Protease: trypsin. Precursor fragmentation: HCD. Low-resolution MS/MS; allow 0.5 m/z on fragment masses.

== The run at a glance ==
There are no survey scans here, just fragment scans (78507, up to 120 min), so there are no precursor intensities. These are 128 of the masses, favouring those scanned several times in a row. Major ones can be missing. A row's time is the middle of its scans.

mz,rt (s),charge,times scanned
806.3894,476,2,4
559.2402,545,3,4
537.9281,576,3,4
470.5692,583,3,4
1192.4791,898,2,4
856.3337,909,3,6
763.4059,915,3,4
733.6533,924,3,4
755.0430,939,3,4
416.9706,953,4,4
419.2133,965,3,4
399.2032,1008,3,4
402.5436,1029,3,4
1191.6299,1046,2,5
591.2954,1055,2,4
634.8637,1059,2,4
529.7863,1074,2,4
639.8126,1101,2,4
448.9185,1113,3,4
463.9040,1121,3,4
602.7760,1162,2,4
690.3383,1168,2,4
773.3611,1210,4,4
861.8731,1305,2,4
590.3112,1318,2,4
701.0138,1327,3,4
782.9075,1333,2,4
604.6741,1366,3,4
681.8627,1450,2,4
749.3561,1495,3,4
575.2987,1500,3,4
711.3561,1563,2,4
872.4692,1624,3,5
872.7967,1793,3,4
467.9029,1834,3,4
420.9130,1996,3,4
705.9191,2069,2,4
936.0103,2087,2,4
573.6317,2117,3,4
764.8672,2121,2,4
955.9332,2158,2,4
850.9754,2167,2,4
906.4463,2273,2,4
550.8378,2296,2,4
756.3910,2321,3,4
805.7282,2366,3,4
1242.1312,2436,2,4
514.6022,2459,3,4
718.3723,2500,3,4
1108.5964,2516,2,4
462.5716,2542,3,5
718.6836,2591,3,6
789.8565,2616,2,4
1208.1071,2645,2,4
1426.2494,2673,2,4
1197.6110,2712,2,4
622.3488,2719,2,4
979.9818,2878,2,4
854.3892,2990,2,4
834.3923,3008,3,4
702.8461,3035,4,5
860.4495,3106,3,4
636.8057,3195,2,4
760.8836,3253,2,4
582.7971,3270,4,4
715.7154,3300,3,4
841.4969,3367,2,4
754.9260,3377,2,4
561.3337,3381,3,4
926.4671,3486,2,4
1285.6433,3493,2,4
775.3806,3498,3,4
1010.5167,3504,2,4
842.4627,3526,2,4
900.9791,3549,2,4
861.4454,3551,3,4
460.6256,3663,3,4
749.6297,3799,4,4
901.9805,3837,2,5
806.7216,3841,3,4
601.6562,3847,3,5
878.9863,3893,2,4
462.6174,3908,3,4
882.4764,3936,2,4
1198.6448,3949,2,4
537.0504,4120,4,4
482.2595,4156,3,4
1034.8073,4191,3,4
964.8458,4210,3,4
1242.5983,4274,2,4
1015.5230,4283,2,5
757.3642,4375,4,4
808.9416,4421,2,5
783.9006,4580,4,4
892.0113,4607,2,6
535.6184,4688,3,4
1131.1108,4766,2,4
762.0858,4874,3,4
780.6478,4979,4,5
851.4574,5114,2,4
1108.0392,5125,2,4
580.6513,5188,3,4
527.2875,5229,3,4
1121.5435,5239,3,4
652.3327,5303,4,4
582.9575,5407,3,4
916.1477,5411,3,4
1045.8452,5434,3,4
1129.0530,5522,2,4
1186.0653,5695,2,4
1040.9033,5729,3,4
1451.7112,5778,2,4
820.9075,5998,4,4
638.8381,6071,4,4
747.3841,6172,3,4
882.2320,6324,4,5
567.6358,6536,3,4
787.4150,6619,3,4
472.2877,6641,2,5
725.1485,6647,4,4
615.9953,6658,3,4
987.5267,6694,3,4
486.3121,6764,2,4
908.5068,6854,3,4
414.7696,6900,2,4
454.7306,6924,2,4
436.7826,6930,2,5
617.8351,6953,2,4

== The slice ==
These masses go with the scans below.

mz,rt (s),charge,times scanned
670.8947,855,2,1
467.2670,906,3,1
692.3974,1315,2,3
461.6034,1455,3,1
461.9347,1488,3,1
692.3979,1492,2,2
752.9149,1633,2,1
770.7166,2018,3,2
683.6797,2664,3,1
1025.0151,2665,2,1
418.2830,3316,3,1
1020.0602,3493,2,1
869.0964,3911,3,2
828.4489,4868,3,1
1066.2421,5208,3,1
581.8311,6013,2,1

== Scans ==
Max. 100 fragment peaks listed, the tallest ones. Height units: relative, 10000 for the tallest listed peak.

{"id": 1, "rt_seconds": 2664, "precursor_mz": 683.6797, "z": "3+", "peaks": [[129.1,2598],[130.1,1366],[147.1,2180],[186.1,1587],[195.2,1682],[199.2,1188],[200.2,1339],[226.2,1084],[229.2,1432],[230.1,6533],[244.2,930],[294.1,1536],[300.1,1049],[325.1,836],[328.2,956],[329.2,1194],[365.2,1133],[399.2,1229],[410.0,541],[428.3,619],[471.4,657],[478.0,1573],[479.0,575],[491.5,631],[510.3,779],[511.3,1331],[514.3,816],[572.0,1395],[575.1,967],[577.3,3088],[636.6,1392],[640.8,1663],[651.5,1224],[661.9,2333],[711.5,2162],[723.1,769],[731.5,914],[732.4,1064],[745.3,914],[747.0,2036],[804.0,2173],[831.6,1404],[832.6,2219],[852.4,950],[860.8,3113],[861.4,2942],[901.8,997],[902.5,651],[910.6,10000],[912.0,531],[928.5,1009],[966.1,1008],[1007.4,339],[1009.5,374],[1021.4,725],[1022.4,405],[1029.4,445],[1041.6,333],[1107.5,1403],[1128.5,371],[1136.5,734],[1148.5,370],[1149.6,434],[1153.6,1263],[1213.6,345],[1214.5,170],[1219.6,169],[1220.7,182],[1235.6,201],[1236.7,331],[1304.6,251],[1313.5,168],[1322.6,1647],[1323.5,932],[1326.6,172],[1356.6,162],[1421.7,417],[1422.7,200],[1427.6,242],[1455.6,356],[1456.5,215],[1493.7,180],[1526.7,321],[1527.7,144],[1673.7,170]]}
Assignment: no peptide assigned

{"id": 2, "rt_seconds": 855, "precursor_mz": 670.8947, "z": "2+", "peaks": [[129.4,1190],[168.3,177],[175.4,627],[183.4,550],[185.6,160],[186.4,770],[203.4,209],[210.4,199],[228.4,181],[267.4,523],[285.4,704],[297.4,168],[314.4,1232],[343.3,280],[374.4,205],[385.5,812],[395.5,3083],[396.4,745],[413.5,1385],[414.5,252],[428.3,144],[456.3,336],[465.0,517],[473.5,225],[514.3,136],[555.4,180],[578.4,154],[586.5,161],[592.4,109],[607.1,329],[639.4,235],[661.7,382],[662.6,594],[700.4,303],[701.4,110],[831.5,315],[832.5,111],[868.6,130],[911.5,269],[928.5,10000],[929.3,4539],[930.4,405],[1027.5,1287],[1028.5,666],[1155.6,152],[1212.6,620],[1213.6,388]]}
Assignment: KGKVPMNIVAQR (confident, 99%)
Annotation: 175.4 y1, 374.4 y3, 473.5 y4, 700.4 y6, 831.5 y7, 928.5 y8, 465.0 y8 2+, 1027.5 y9, 1212.6 y11, 607.1 y11 2+, 186.4 b2, 314.4 b3, 413.5 b4, 868.6 b8, 456.3 y4-NH3, 911.5 y8-NH3, 395.5 b4-H2O, 385.5 a4, 414.5 b4 isotope, 701.4 y6 isotope, 832.5 y7 isotope, 929.3 y8 isotope, 1028.5 y9 isotope, 1213.6 y11 isotope

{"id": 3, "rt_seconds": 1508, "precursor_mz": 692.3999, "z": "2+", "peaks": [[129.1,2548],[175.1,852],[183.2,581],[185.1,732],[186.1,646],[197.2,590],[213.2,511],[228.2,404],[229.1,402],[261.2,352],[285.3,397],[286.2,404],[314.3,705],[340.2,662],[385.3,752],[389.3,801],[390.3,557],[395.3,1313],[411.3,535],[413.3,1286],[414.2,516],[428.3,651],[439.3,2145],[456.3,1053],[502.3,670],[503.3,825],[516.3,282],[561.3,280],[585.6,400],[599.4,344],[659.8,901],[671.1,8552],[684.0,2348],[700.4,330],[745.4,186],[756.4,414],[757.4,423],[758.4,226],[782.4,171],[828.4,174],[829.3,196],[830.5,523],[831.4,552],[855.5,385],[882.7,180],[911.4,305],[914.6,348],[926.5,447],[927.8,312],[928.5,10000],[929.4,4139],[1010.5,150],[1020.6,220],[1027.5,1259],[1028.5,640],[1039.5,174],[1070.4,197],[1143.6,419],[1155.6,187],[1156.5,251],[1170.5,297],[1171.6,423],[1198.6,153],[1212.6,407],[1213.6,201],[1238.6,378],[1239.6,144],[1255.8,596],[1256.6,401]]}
Relative to scan 2, this peptide measures about 43.01 Da heavier. The peaks in common include scan 2's b2, y1, y6, y7, y8 and y9. Moved by the same mass: scan 2's b4 to 456.3, y11 to 1255.8.
Assignment: KGK[Carbamyl]VPMNIVAQR (probable, 85%)
Annotation: 175.1 y1, 700.4 y6, 831.4 y7, 928.5 y8, 1027.5 y9, 1198.6 y10, 1255.8 y11, 186.1 b2, 456.3 b4, 286.2 y2-NH3, 1238.6 y11-NH3, 340.2 b3-NH3, 439.3 b4-NH3, 428.3 a4, 929.4 y8 isotope, 1028.5 y9 isotope, 1239.6 y11-NH3 isotope, 1256.6 y11 isotope

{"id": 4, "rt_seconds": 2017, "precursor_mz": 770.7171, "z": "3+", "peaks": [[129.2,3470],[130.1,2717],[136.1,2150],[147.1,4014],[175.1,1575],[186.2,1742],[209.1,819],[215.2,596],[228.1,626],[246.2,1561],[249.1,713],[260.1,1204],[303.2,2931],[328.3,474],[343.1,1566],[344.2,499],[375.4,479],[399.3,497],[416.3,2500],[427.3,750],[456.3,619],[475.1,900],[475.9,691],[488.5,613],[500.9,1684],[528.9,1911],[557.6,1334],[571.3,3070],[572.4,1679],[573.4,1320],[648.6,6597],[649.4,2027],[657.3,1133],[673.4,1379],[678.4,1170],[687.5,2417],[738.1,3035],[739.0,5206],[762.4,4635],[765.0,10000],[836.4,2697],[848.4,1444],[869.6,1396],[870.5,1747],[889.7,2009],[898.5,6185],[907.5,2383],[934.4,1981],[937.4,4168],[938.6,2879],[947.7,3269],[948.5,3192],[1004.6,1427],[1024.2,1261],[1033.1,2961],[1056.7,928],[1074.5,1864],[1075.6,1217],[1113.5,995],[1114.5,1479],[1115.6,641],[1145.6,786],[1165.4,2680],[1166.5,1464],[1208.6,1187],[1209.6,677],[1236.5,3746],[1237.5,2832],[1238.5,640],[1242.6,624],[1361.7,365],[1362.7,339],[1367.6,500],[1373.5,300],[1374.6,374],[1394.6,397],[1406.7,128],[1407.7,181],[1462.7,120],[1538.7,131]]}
Assignment: RADIDYNTSEAHTTYGVIGVK (confident, 99%)
Annotation: 147.1 y1, 246.2 y2, 303.2 y3, 416.3 y4, 209.1 y4 2+, 836.4 y8, 937.4 y9, 1074.5 y10, 1145.6 y11, 1361.7 y13, 1462.7 y14, 488.5 y14 3+, 870.5 y16 2+, 343.1 b3, 456.3 b4, 571.3 b5, 848.4 b7, 475.1 b8 2+, 1165.4 b10, 1236.5 b11, 1373.5 b12, 687.5 b12 2+, 738.1 b13 2+, 898.5 b16 2+, 947.7 b17 2+, 1004.6 b18 2+, 399.3 y4-NH3, 528.9 y10-H2O 2+, 678.4 b12-H2O 2+, 1024.2 b19-H2O 2+, 129.2 a1 or y1-H2O, 1033.1 b19 2+ or y19-H2O 2+, 765.0 precursor-H2O 3+, 136.1 imm Y, 938.6 y9 isotope, 1075.6 y10 isotope, 1166.5 b10 isotope, 1237.5 b11 isotope, 1362.7 y13 isotope

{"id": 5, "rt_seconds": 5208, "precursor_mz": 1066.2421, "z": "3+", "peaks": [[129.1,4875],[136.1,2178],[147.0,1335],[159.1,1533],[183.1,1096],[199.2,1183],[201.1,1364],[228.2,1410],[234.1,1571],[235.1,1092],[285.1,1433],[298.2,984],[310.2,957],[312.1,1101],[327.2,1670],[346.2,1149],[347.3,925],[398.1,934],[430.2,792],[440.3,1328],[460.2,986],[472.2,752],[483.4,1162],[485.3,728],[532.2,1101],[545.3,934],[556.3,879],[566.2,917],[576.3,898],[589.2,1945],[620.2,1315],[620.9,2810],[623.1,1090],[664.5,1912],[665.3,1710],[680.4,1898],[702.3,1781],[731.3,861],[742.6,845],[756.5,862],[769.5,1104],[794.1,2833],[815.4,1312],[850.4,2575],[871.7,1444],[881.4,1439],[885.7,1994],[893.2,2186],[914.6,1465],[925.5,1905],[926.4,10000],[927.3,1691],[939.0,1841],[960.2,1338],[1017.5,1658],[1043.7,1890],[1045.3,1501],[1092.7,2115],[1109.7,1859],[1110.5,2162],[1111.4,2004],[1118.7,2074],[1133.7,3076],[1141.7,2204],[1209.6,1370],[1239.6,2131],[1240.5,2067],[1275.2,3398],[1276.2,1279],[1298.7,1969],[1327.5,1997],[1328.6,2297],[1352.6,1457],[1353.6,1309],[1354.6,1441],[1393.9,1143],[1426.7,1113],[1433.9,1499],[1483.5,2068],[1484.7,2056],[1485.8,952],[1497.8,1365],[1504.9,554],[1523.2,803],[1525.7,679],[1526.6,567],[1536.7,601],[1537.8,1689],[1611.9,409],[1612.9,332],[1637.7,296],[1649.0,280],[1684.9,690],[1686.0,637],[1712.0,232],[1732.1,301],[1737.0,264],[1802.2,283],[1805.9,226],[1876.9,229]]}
Assignment: HFGPTQVLHNIDLNIAQGEVVVIIGPSGSGK (confident, 99%)
Annotation: 147.0 y1, 532.2 y6, 589.2 y7, 702.3 y8, 815.4 y9, 914.6 y10, 1298.7 y14, 1426.7 y15, 1497.8 y16, 285.1 b2, 1017.5 b9, 623.1 b11 2+, 680.4 b12 2+, 794.1 b14 2+, 850.4 b15 2+, 1092.7 b20 2+, 1525.7 b30 2+, 129.1 y1-H2O

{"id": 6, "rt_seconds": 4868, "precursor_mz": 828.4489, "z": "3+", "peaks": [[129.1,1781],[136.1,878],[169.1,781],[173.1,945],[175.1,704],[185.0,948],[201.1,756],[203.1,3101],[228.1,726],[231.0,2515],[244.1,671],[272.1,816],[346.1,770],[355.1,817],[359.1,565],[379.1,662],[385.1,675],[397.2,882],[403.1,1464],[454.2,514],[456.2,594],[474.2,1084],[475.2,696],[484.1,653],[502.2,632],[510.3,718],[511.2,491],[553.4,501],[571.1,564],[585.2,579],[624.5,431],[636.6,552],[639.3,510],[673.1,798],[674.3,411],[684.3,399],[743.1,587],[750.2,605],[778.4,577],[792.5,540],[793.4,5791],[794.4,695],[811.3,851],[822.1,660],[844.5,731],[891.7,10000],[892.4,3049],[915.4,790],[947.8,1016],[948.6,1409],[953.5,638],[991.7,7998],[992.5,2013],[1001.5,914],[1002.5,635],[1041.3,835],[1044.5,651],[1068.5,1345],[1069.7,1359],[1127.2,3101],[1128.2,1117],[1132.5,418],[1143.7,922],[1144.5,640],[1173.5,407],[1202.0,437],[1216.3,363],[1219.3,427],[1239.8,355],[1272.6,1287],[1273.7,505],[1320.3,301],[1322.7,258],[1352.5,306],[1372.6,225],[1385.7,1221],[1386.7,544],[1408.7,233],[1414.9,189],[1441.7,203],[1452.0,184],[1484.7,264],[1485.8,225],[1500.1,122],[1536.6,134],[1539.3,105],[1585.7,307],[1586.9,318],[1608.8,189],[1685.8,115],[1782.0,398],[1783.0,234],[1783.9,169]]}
Assignment: TEDGVSIPVTVIEVEANRVTQVK (confident, 99%)
Annotation: 844.5 y7, 915.4 y8, 1044.5 y9, 1143.7 y10, 1272.6 y11, 1385.7 y12, 1484.7 y13, 743.1 y13 2+, 793.4 y14 2+, 1782.0 y16, 891.7 y16 2+, 947.8 y17 2+, 991.7 y18 2+, 1041.3 y19 2+, 1069.7 y20 2+, 1127.2 y21 2+, 231.0 b2, 346.1 b3, 403.1 b4, 502.2 b5, 129.1 y1-H2O, 228.1 y2-H2O, 385.1 b4-H2O, 484.1 b5-H2O, 1322.7 b13-H2O, 811.3 b16-H2O 2+, 203.1 a2, 474.2 a5, 1144.5 y10 isotope, 1273.7 y11 isotope, 1386.7 y12 isotope, 1485.8 y13 isotope, 1783.0 y16 isotope

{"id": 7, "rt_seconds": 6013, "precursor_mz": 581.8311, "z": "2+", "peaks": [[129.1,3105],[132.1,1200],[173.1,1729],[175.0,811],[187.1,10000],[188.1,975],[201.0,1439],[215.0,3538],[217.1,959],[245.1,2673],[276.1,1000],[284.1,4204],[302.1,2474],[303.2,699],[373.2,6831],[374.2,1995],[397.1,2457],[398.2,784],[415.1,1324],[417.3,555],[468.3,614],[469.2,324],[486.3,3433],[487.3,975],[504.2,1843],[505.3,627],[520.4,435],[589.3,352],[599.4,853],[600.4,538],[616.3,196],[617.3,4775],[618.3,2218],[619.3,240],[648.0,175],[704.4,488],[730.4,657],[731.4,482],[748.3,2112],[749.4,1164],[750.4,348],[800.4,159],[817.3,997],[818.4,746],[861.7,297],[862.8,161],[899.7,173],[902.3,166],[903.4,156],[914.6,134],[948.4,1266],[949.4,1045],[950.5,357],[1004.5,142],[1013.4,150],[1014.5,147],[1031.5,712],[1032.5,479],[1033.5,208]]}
Assignment: DVSIMPFKII (confident, 99%)
Annotation: 132.1 y1, 245.1 y2, 373.2 y3, 520.4 y4, 617.3 y5, 748.3 y6, 948.4 y8, 215.0 b2, 302.1 b3, 415.1 b4, 1031.5 b9, 730.4 y6-H2O, 284.1 b3-H2O, 397.1 b4-H2O, 187.1 a2, 374.2 y3 isotope, 398.2 b4-H2O isotope, 618.3 y5 isotope, 749.4 y6 isotope, 1032.5 b9 isotope

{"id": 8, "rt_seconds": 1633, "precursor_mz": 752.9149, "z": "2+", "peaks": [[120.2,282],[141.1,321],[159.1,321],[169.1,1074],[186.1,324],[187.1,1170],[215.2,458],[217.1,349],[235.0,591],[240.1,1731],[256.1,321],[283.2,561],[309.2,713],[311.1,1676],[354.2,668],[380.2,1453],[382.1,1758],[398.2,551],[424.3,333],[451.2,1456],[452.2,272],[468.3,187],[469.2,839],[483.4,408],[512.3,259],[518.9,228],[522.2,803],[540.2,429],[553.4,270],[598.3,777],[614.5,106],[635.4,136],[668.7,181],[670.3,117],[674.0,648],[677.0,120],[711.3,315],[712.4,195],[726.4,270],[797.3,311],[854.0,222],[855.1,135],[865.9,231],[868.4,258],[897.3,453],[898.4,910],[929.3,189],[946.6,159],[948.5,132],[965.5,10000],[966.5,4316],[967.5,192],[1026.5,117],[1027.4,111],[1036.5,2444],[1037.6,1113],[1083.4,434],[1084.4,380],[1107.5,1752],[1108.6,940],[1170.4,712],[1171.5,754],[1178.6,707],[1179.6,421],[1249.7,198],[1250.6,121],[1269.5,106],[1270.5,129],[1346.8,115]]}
Assignment: SAPAAAAPAAQPALAAR (confident, 99%)
Annotation: 598.3 y6, 726.4 y7, 797.3 y8, 868.4 y9, 965.5 y10, 1036.5 y11, 518.9 y11 2+, 1107.5 y12, 1178.6 y13, 674.0 y15 2+, 159.1 b2, 256.1 b3, 398.2 b5, 469.2 b6, 540.2 b7, 141.1 b2-H2O, 309.2 b4-H2O, 380.2 b5-H2O, 451.2 b6-H2O, 522.2 b7-H2O, 1171.5 b14-NH3, 512.3 a7, 966.5 y10 isotope, 1037.6 y11 isotope, 1108.6 y12 isotope, 1179.6 y13 isotope

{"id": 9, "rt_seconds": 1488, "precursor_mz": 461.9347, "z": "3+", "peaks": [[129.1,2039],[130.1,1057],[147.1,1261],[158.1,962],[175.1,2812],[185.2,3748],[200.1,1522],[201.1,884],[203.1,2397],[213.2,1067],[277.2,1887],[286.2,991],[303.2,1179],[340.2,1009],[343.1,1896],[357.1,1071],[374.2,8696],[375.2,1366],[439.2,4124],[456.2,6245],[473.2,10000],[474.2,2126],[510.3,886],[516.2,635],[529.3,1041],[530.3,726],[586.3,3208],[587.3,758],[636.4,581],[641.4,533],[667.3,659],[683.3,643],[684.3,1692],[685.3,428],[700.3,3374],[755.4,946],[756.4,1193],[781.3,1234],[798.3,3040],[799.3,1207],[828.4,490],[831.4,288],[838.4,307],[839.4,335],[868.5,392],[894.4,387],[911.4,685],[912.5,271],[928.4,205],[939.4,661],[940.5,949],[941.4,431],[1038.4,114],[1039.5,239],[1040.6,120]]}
The same neutral mass as scan 3, at another charge and at about the same time. The peaks in common include that scan's y1, y6, y7 and y8.
Assignment: KGK[Carbamyl]VPMNIVAQR (likely, 75%); [Carbamyl]-KGKVPMNIVAQR (unlikely, 10%); K[Carbamyl]GKVPMNIVAQR (unlikely, 5%)
Annotation, assuming the first: 175.1 y1, 303.2 y2, 374.2 y3, 473.2 y4, 586.3 y5, 700.3 y6, 831.4 y7, 928.4 y8, 357.1 b3, 277.2 b5 2+, 684.3 b6, 343.1 b6 2+, 798.3 b7, 911.4 b8, 286.2 y2-NH3, 683.3 y6-NH3, 340.2 b3-NH3, 439.2 b4-NH3, 667.3 b6-NH3, 781.3 b7-NH3, 894.4 b8-NH3, 158.1 a2 or y1-NH3, 375.2 y3 isotope, 474.2 y4 isotope, 587.3 y5 isotope, 685.3 b6 isotope, 799.3 b7 isotope, 912.5 b8 isotope

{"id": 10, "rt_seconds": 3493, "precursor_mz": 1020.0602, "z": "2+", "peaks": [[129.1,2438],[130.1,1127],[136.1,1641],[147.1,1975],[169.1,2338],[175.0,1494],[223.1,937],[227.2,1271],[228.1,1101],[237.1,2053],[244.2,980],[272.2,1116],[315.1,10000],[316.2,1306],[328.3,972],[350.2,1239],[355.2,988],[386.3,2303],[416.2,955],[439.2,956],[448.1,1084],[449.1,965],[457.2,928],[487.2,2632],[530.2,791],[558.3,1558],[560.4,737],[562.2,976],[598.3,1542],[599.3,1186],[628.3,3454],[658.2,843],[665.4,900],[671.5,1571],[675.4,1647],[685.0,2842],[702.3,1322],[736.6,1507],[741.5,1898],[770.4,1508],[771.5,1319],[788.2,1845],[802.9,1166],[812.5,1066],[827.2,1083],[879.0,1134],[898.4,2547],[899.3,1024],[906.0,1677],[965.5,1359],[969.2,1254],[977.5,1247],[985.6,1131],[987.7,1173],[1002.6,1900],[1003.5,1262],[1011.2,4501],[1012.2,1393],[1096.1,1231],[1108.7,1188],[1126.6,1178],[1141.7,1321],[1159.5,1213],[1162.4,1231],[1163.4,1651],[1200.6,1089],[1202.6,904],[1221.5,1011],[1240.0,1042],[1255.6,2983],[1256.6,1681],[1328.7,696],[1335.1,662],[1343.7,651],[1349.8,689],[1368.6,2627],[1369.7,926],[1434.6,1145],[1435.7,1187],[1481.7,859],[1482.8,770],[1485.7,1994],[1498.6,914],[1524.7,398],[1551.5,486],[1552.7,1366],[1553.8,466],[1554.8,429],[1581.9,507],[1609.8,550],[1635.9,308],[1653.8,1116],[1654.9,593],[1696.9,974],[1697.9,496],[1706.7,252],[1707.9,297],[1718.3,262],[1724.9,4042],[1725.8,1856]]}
Assignment: NSGVIRVGDEVEILATAPAK (confident, 99%)
Annotation: 147.1 y1, 315.1 y3, 386.3 y4, 487.2 y5, 558.3 y6, 671.5 y7, 1141.7 y11, 1256.6 y12, 898.4 b9, 1126.6 b11, 1255.6 b12, 628.3 b12 2+, 1368.6 b13, 685.0 b13 2+, 1481.7 b14, 741.5 b14 2+, 1552.7 b15, 1653.8 b16, 1724.9 b17, 129.1 y1-H2O, 1635.9 b16-H2O, 1707.9 b17-NH3, 1524.7 a15, 1011.2 precursor-H2O 2+, 899.3 b9 isotope, 1369.7 b13 isotope, 1482.8 b14 isotope, 1553.8 b15 isotope, 1654.9 b16 isotope, 1725.8 b17 isotope

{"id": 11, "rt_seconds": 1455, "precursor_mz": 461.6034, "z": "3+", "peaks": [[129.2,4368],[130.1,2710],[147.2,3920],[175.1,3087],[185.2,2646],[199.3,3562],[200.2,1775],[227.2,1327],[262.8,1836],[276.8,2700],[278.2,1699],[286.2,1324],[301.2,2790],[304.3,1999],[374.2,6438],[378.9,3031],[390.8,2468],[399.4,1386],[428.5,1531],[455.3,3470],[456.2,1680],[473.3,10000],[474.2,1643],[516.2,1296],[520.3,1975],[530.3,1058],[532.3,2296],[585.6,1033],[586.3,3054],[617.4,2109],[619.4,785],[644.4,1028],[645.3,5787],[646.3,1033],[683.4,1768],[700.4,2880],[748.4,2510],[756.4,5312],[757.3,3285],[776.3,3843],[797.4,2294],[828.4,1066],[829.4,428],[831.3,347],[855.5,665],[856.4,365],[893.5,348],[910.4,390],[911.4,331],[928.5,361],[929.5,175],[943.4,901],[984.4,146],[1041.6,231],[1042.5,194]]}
Compared with scan 2, this peptide measures about 42.01 Da heavier. Shared peaks include scan 2's y1, y3, y4, y6, y7 and y8. Moved by the same mass: scan 2's b8 to 910.4.
Assignment: KGK[Acetyl]VPMNIVAQR (possible, 50%); K[Acetyl]GKVPMNIVAQR (unlikely, 35%)
Annotation, assuming the first: 175.1 y1, 374.2 y3, 473.3 y4, 586.3 y5, 700.4 y6, 831.3 y7, 928.5 y8, 276.8 b5 2+, 683.4 b6, 797.4 b7, 399.4 b7 2+, 910.4 b8, 304.3 b8 3+, 286.2 y2-NH3, 893.5 b8-NH3, 455.3 b4 or y4-H2O, 532.3 b10-NH3 2+ or b10-H2O 2+, 474.2 y4 isotope, 929.5 y8 isotope

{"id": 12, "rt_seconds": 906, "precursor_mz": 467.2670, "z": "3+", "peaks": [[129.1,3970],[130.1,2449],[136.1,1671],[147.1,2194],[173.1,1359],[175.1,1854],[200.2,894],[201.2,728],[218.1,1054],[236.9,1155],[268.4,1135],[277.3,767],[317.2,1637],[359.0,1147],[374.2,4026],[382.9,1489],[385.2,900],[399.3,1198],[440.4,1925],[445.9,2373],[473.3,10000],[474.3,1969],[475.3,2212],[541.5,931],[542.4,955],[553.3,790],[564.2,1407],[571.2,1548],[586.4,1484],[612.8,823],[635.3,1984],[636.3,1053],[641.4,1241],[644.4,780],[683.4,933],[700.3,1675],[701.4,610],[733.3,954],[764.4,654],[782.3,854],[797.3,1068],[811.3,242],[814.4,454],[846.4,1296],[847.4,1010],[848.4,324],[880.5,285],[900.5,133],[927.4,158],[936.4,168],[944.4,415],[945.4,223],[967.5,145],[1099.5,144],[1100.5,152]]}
Against scan 2, this peptide measures about 59.00 Da heavier. The peaks in common include scan 2's y1, y3 and y4. Moved by the same mass: scan 2's b8 to 927.4.
Assignment: KGK[Carbamyl]VPM[Oxidation]NIVAQR (likely, 75%); K[Carbamyl]GKVPM[Oxidation]NIVAQR (unlikely, 5%)
Annotation, assuming the first: 175.1 y1, 374.2 y3, 473.3 y4, 586.4 y5, 944.4 y8, 553.3 b5, 277.3 b5 2+, 814.4 b7, 927.4 b8, 683.4 y6-NH3 or b6-NH3, 700.3 y6 or b6, 474.3 y4 isotope, 945.4 y8 isotope

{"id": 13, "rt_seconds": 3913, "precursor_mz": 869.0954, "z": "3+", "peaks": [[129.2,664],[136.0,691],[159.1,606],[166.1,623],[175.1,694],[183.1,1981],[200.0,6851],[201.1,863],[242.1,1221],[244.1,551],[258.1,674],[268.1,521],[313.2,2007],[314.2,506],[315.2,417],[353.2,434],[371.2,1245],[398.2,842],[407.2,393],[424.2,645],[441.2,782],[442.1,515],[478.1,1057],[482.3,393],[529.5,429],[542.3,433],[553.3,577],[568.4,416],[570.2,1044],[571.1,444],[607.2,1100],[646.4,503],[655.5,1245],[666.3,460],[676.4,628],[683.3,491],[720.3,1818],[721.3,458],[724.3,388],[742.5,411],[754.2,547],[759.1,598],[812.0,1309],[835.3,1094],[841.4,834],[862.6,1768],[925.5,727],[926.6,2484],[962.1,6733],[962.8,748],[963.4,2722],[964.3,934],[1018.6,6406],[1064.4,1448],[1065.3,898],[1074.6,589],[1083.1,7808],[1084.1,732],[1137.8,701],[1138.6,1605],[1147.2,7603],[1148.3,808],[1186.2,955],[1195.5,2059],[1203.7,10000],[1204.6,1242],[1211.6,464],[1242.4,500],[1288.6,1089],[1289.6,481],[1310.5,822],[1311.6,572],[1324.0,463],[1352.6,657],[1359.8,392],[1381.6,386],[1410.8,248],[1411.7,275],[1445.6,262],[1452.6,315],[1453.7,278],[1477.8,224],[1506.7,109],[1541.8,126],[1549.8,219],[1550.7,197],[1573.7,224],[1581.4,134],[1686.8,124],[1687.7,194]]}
Assignment: no confident match

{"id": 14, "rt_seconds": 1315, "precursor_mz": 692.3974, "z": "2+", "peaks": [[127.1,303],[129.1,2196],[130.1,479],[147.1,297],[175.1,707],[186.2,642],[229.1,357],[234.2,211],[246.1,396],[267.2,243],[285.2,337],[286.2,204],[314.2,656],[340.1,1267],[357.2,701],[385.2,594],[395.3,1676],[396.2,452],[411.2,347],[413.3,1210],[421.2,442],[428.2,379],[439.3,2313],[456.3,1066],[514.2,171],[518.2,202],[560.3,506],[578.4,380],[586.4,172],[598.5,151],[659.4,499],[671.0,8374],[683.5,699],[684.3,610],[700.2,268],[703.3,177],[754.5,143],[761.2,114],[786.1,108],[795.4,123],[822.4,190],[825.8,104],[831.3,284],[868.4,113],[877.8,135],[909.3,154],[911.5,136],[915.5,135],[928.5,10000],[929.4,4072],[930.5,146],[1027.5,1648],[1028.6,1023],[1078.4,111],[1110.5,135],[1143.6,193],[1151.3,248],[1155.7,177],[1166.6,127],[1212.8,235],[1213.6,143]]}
Same precursor as scan 3, but 3 min earlier. A modification may sit on another residue here, which would move the fragments between the two sites. The peaks in common include scan 3's b4, y1, y7, y8 and y9.
Assignment: K[Carbamyl]GKVPMNIVAQR (likely, 70%); KGK[Carbamyl]VPMNIVAQR (unlikely, 10%)
Annotation, assuming the first: 175.1 y1, 831.3 y7, 928.5 y8, 1027.5 y9, 578.4 y10 2+, 1212.8 y11, 229.1 b2, 456.3 b4, 684.3 b6, 285.2 y2-H2O, 340.1 b3-NH3, 439.3 b4-NH3, 428.2 a4, 683.5 precursor-H2O 2+, 929.4 y8 isotope, 1028.6 y9 isotope, 1213.6 y11 isotope

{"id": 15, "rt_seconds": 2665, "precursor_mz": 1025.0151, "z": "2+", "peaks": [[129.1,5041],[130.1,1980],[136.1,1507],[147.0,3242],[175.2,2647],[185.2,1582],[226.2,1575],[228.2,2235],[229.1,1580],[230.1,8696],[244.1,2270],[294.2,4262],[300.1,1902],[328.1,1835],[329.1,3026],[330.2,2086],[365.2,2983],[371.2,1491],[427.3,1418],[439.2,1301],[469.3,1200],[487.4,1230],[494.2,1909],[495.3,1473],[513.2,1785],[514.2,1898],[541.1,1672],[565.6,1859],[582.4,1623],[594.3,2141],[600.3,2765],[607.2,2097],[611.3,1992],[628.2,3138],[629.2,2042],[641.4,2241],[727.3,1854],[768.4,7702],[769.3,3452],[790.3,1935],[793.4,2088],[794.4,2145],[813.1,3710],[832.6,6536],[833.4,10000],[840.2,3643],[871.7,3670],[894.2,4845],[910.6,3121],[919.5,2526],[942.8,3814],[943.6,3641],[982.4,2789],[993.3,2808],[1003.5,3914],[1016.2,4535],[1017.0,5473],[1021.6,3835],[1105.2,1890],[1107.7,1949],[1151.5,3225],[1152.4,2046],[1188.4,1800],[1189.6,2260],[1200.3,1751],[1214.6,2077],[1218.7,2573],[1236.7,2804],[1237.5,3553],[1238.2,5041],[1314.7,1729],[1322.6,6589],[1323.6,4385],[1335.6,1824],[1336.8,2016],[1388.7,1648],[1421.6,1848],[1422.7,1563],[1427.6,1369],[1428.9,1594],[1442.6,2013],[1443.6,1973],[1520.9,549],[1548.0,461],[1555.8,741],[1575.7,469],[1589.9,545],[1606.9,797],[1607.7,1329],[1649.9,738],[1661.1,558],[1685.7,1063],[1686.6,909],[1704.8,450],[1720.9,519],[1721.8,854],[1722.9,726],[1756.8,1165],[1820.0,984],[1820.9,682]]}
Assignment: TQVNNAVSVDEK[Acetyl]DIEAFK (likely, 70%)
Annotation: 147.0 y1, 294.2 y2, 365.2 y3, 494.2 y4, 607.2 y5, 1021.6 y8, 1322.6 y11, 1421.6 y12, 1606.9 y14, 1720.9 y15, 1820.0 y16, 910.6 y16 2+, 230.1 b2, 329.1 b3, 628.2 b6, 727.3 b7, 1442.6 b13, 1555.8 b14, 129.1 y1-H2O, 1003.5 y8-H2O, 1589.9 y14-NH3, 611.3 b6-NH3, 600.3 a6, 1016.2 precursor-H2O 2+, 1017.0 precursor-NH3 2+, 1323.6 y11 isotope, 1422.7 y12 isotope, 1443.6 b13 isotope, 1820.9 y16 isotope

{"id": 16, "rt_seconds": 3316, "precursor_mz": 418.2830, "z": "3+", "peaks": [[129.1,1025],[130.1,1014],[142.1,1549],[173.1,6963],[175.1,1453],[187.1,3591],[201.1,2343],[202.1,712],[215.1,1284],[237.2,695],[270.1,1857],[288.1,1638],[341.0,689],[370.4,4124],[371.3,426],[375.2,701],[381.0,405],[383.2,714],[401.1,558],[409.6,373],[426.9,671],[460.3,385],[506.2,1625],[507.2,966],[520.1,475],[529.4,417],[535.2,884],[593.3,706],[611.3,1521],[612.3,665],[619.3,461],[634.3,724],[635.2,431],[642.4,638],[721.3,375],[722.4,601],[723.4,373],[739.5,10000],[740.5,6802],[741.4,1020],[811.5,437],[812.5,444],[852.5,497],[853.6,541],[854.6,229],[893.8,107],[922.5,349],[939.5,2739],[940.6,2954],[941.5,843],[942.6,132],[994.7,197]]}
Assignment: NILTAILLLLR (confident, 99%)
Annotation: 175.1 y1, 288.1 y2, 401.1 y3, 201.1 y3 2+, 811.5 y7, 341.0 b3, 739.5 b7, 370.4 b7 2+, 852.5 b8, 426.9 b8 2+, 270.1 y2-H2O, 383.2 y3-H2O, 721.3 b7-H2O

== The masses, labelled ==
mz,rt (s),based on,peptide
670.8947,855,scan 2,KGKVPMNIVAQR
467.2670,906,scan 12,KGK[Carbamyl]VPM[Oxidation]NIVAQR (site uncertain)
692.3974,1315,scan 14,K[Carbamyl]GKVPMNIVAQR (site uncertain)
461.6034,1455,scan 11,KGK[Acetyl]VPMNIVAQR (site uncertain)
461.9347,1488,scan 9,KGK[Carbamyl]VPMNIVAQR (site uncertain)
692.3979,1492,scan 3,KGK[Carbamyl]VPMNIVAQR
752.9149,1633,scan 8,SAPAAAAPAAQPALAAR
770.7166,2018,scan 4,RADIDYNTSEAHTTYGVIGVK
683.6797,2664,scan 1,no label
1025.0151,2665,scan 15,TQVNNAVSVDEK[Acetyl]DIEAFK (uncertain)
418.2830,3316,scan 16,NILTAILLLLR
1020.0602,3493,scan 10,NSGVIRVGDEVEILATAPAK
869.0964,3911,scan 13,no label
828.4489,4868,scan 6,TEDGVSIPVTVIEVEANRVTQVK
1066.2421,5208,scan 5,HFGPTQVLHNIDLNIAQGEVVVIIGPSGSGK
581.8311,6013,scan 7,DVSIMPFKII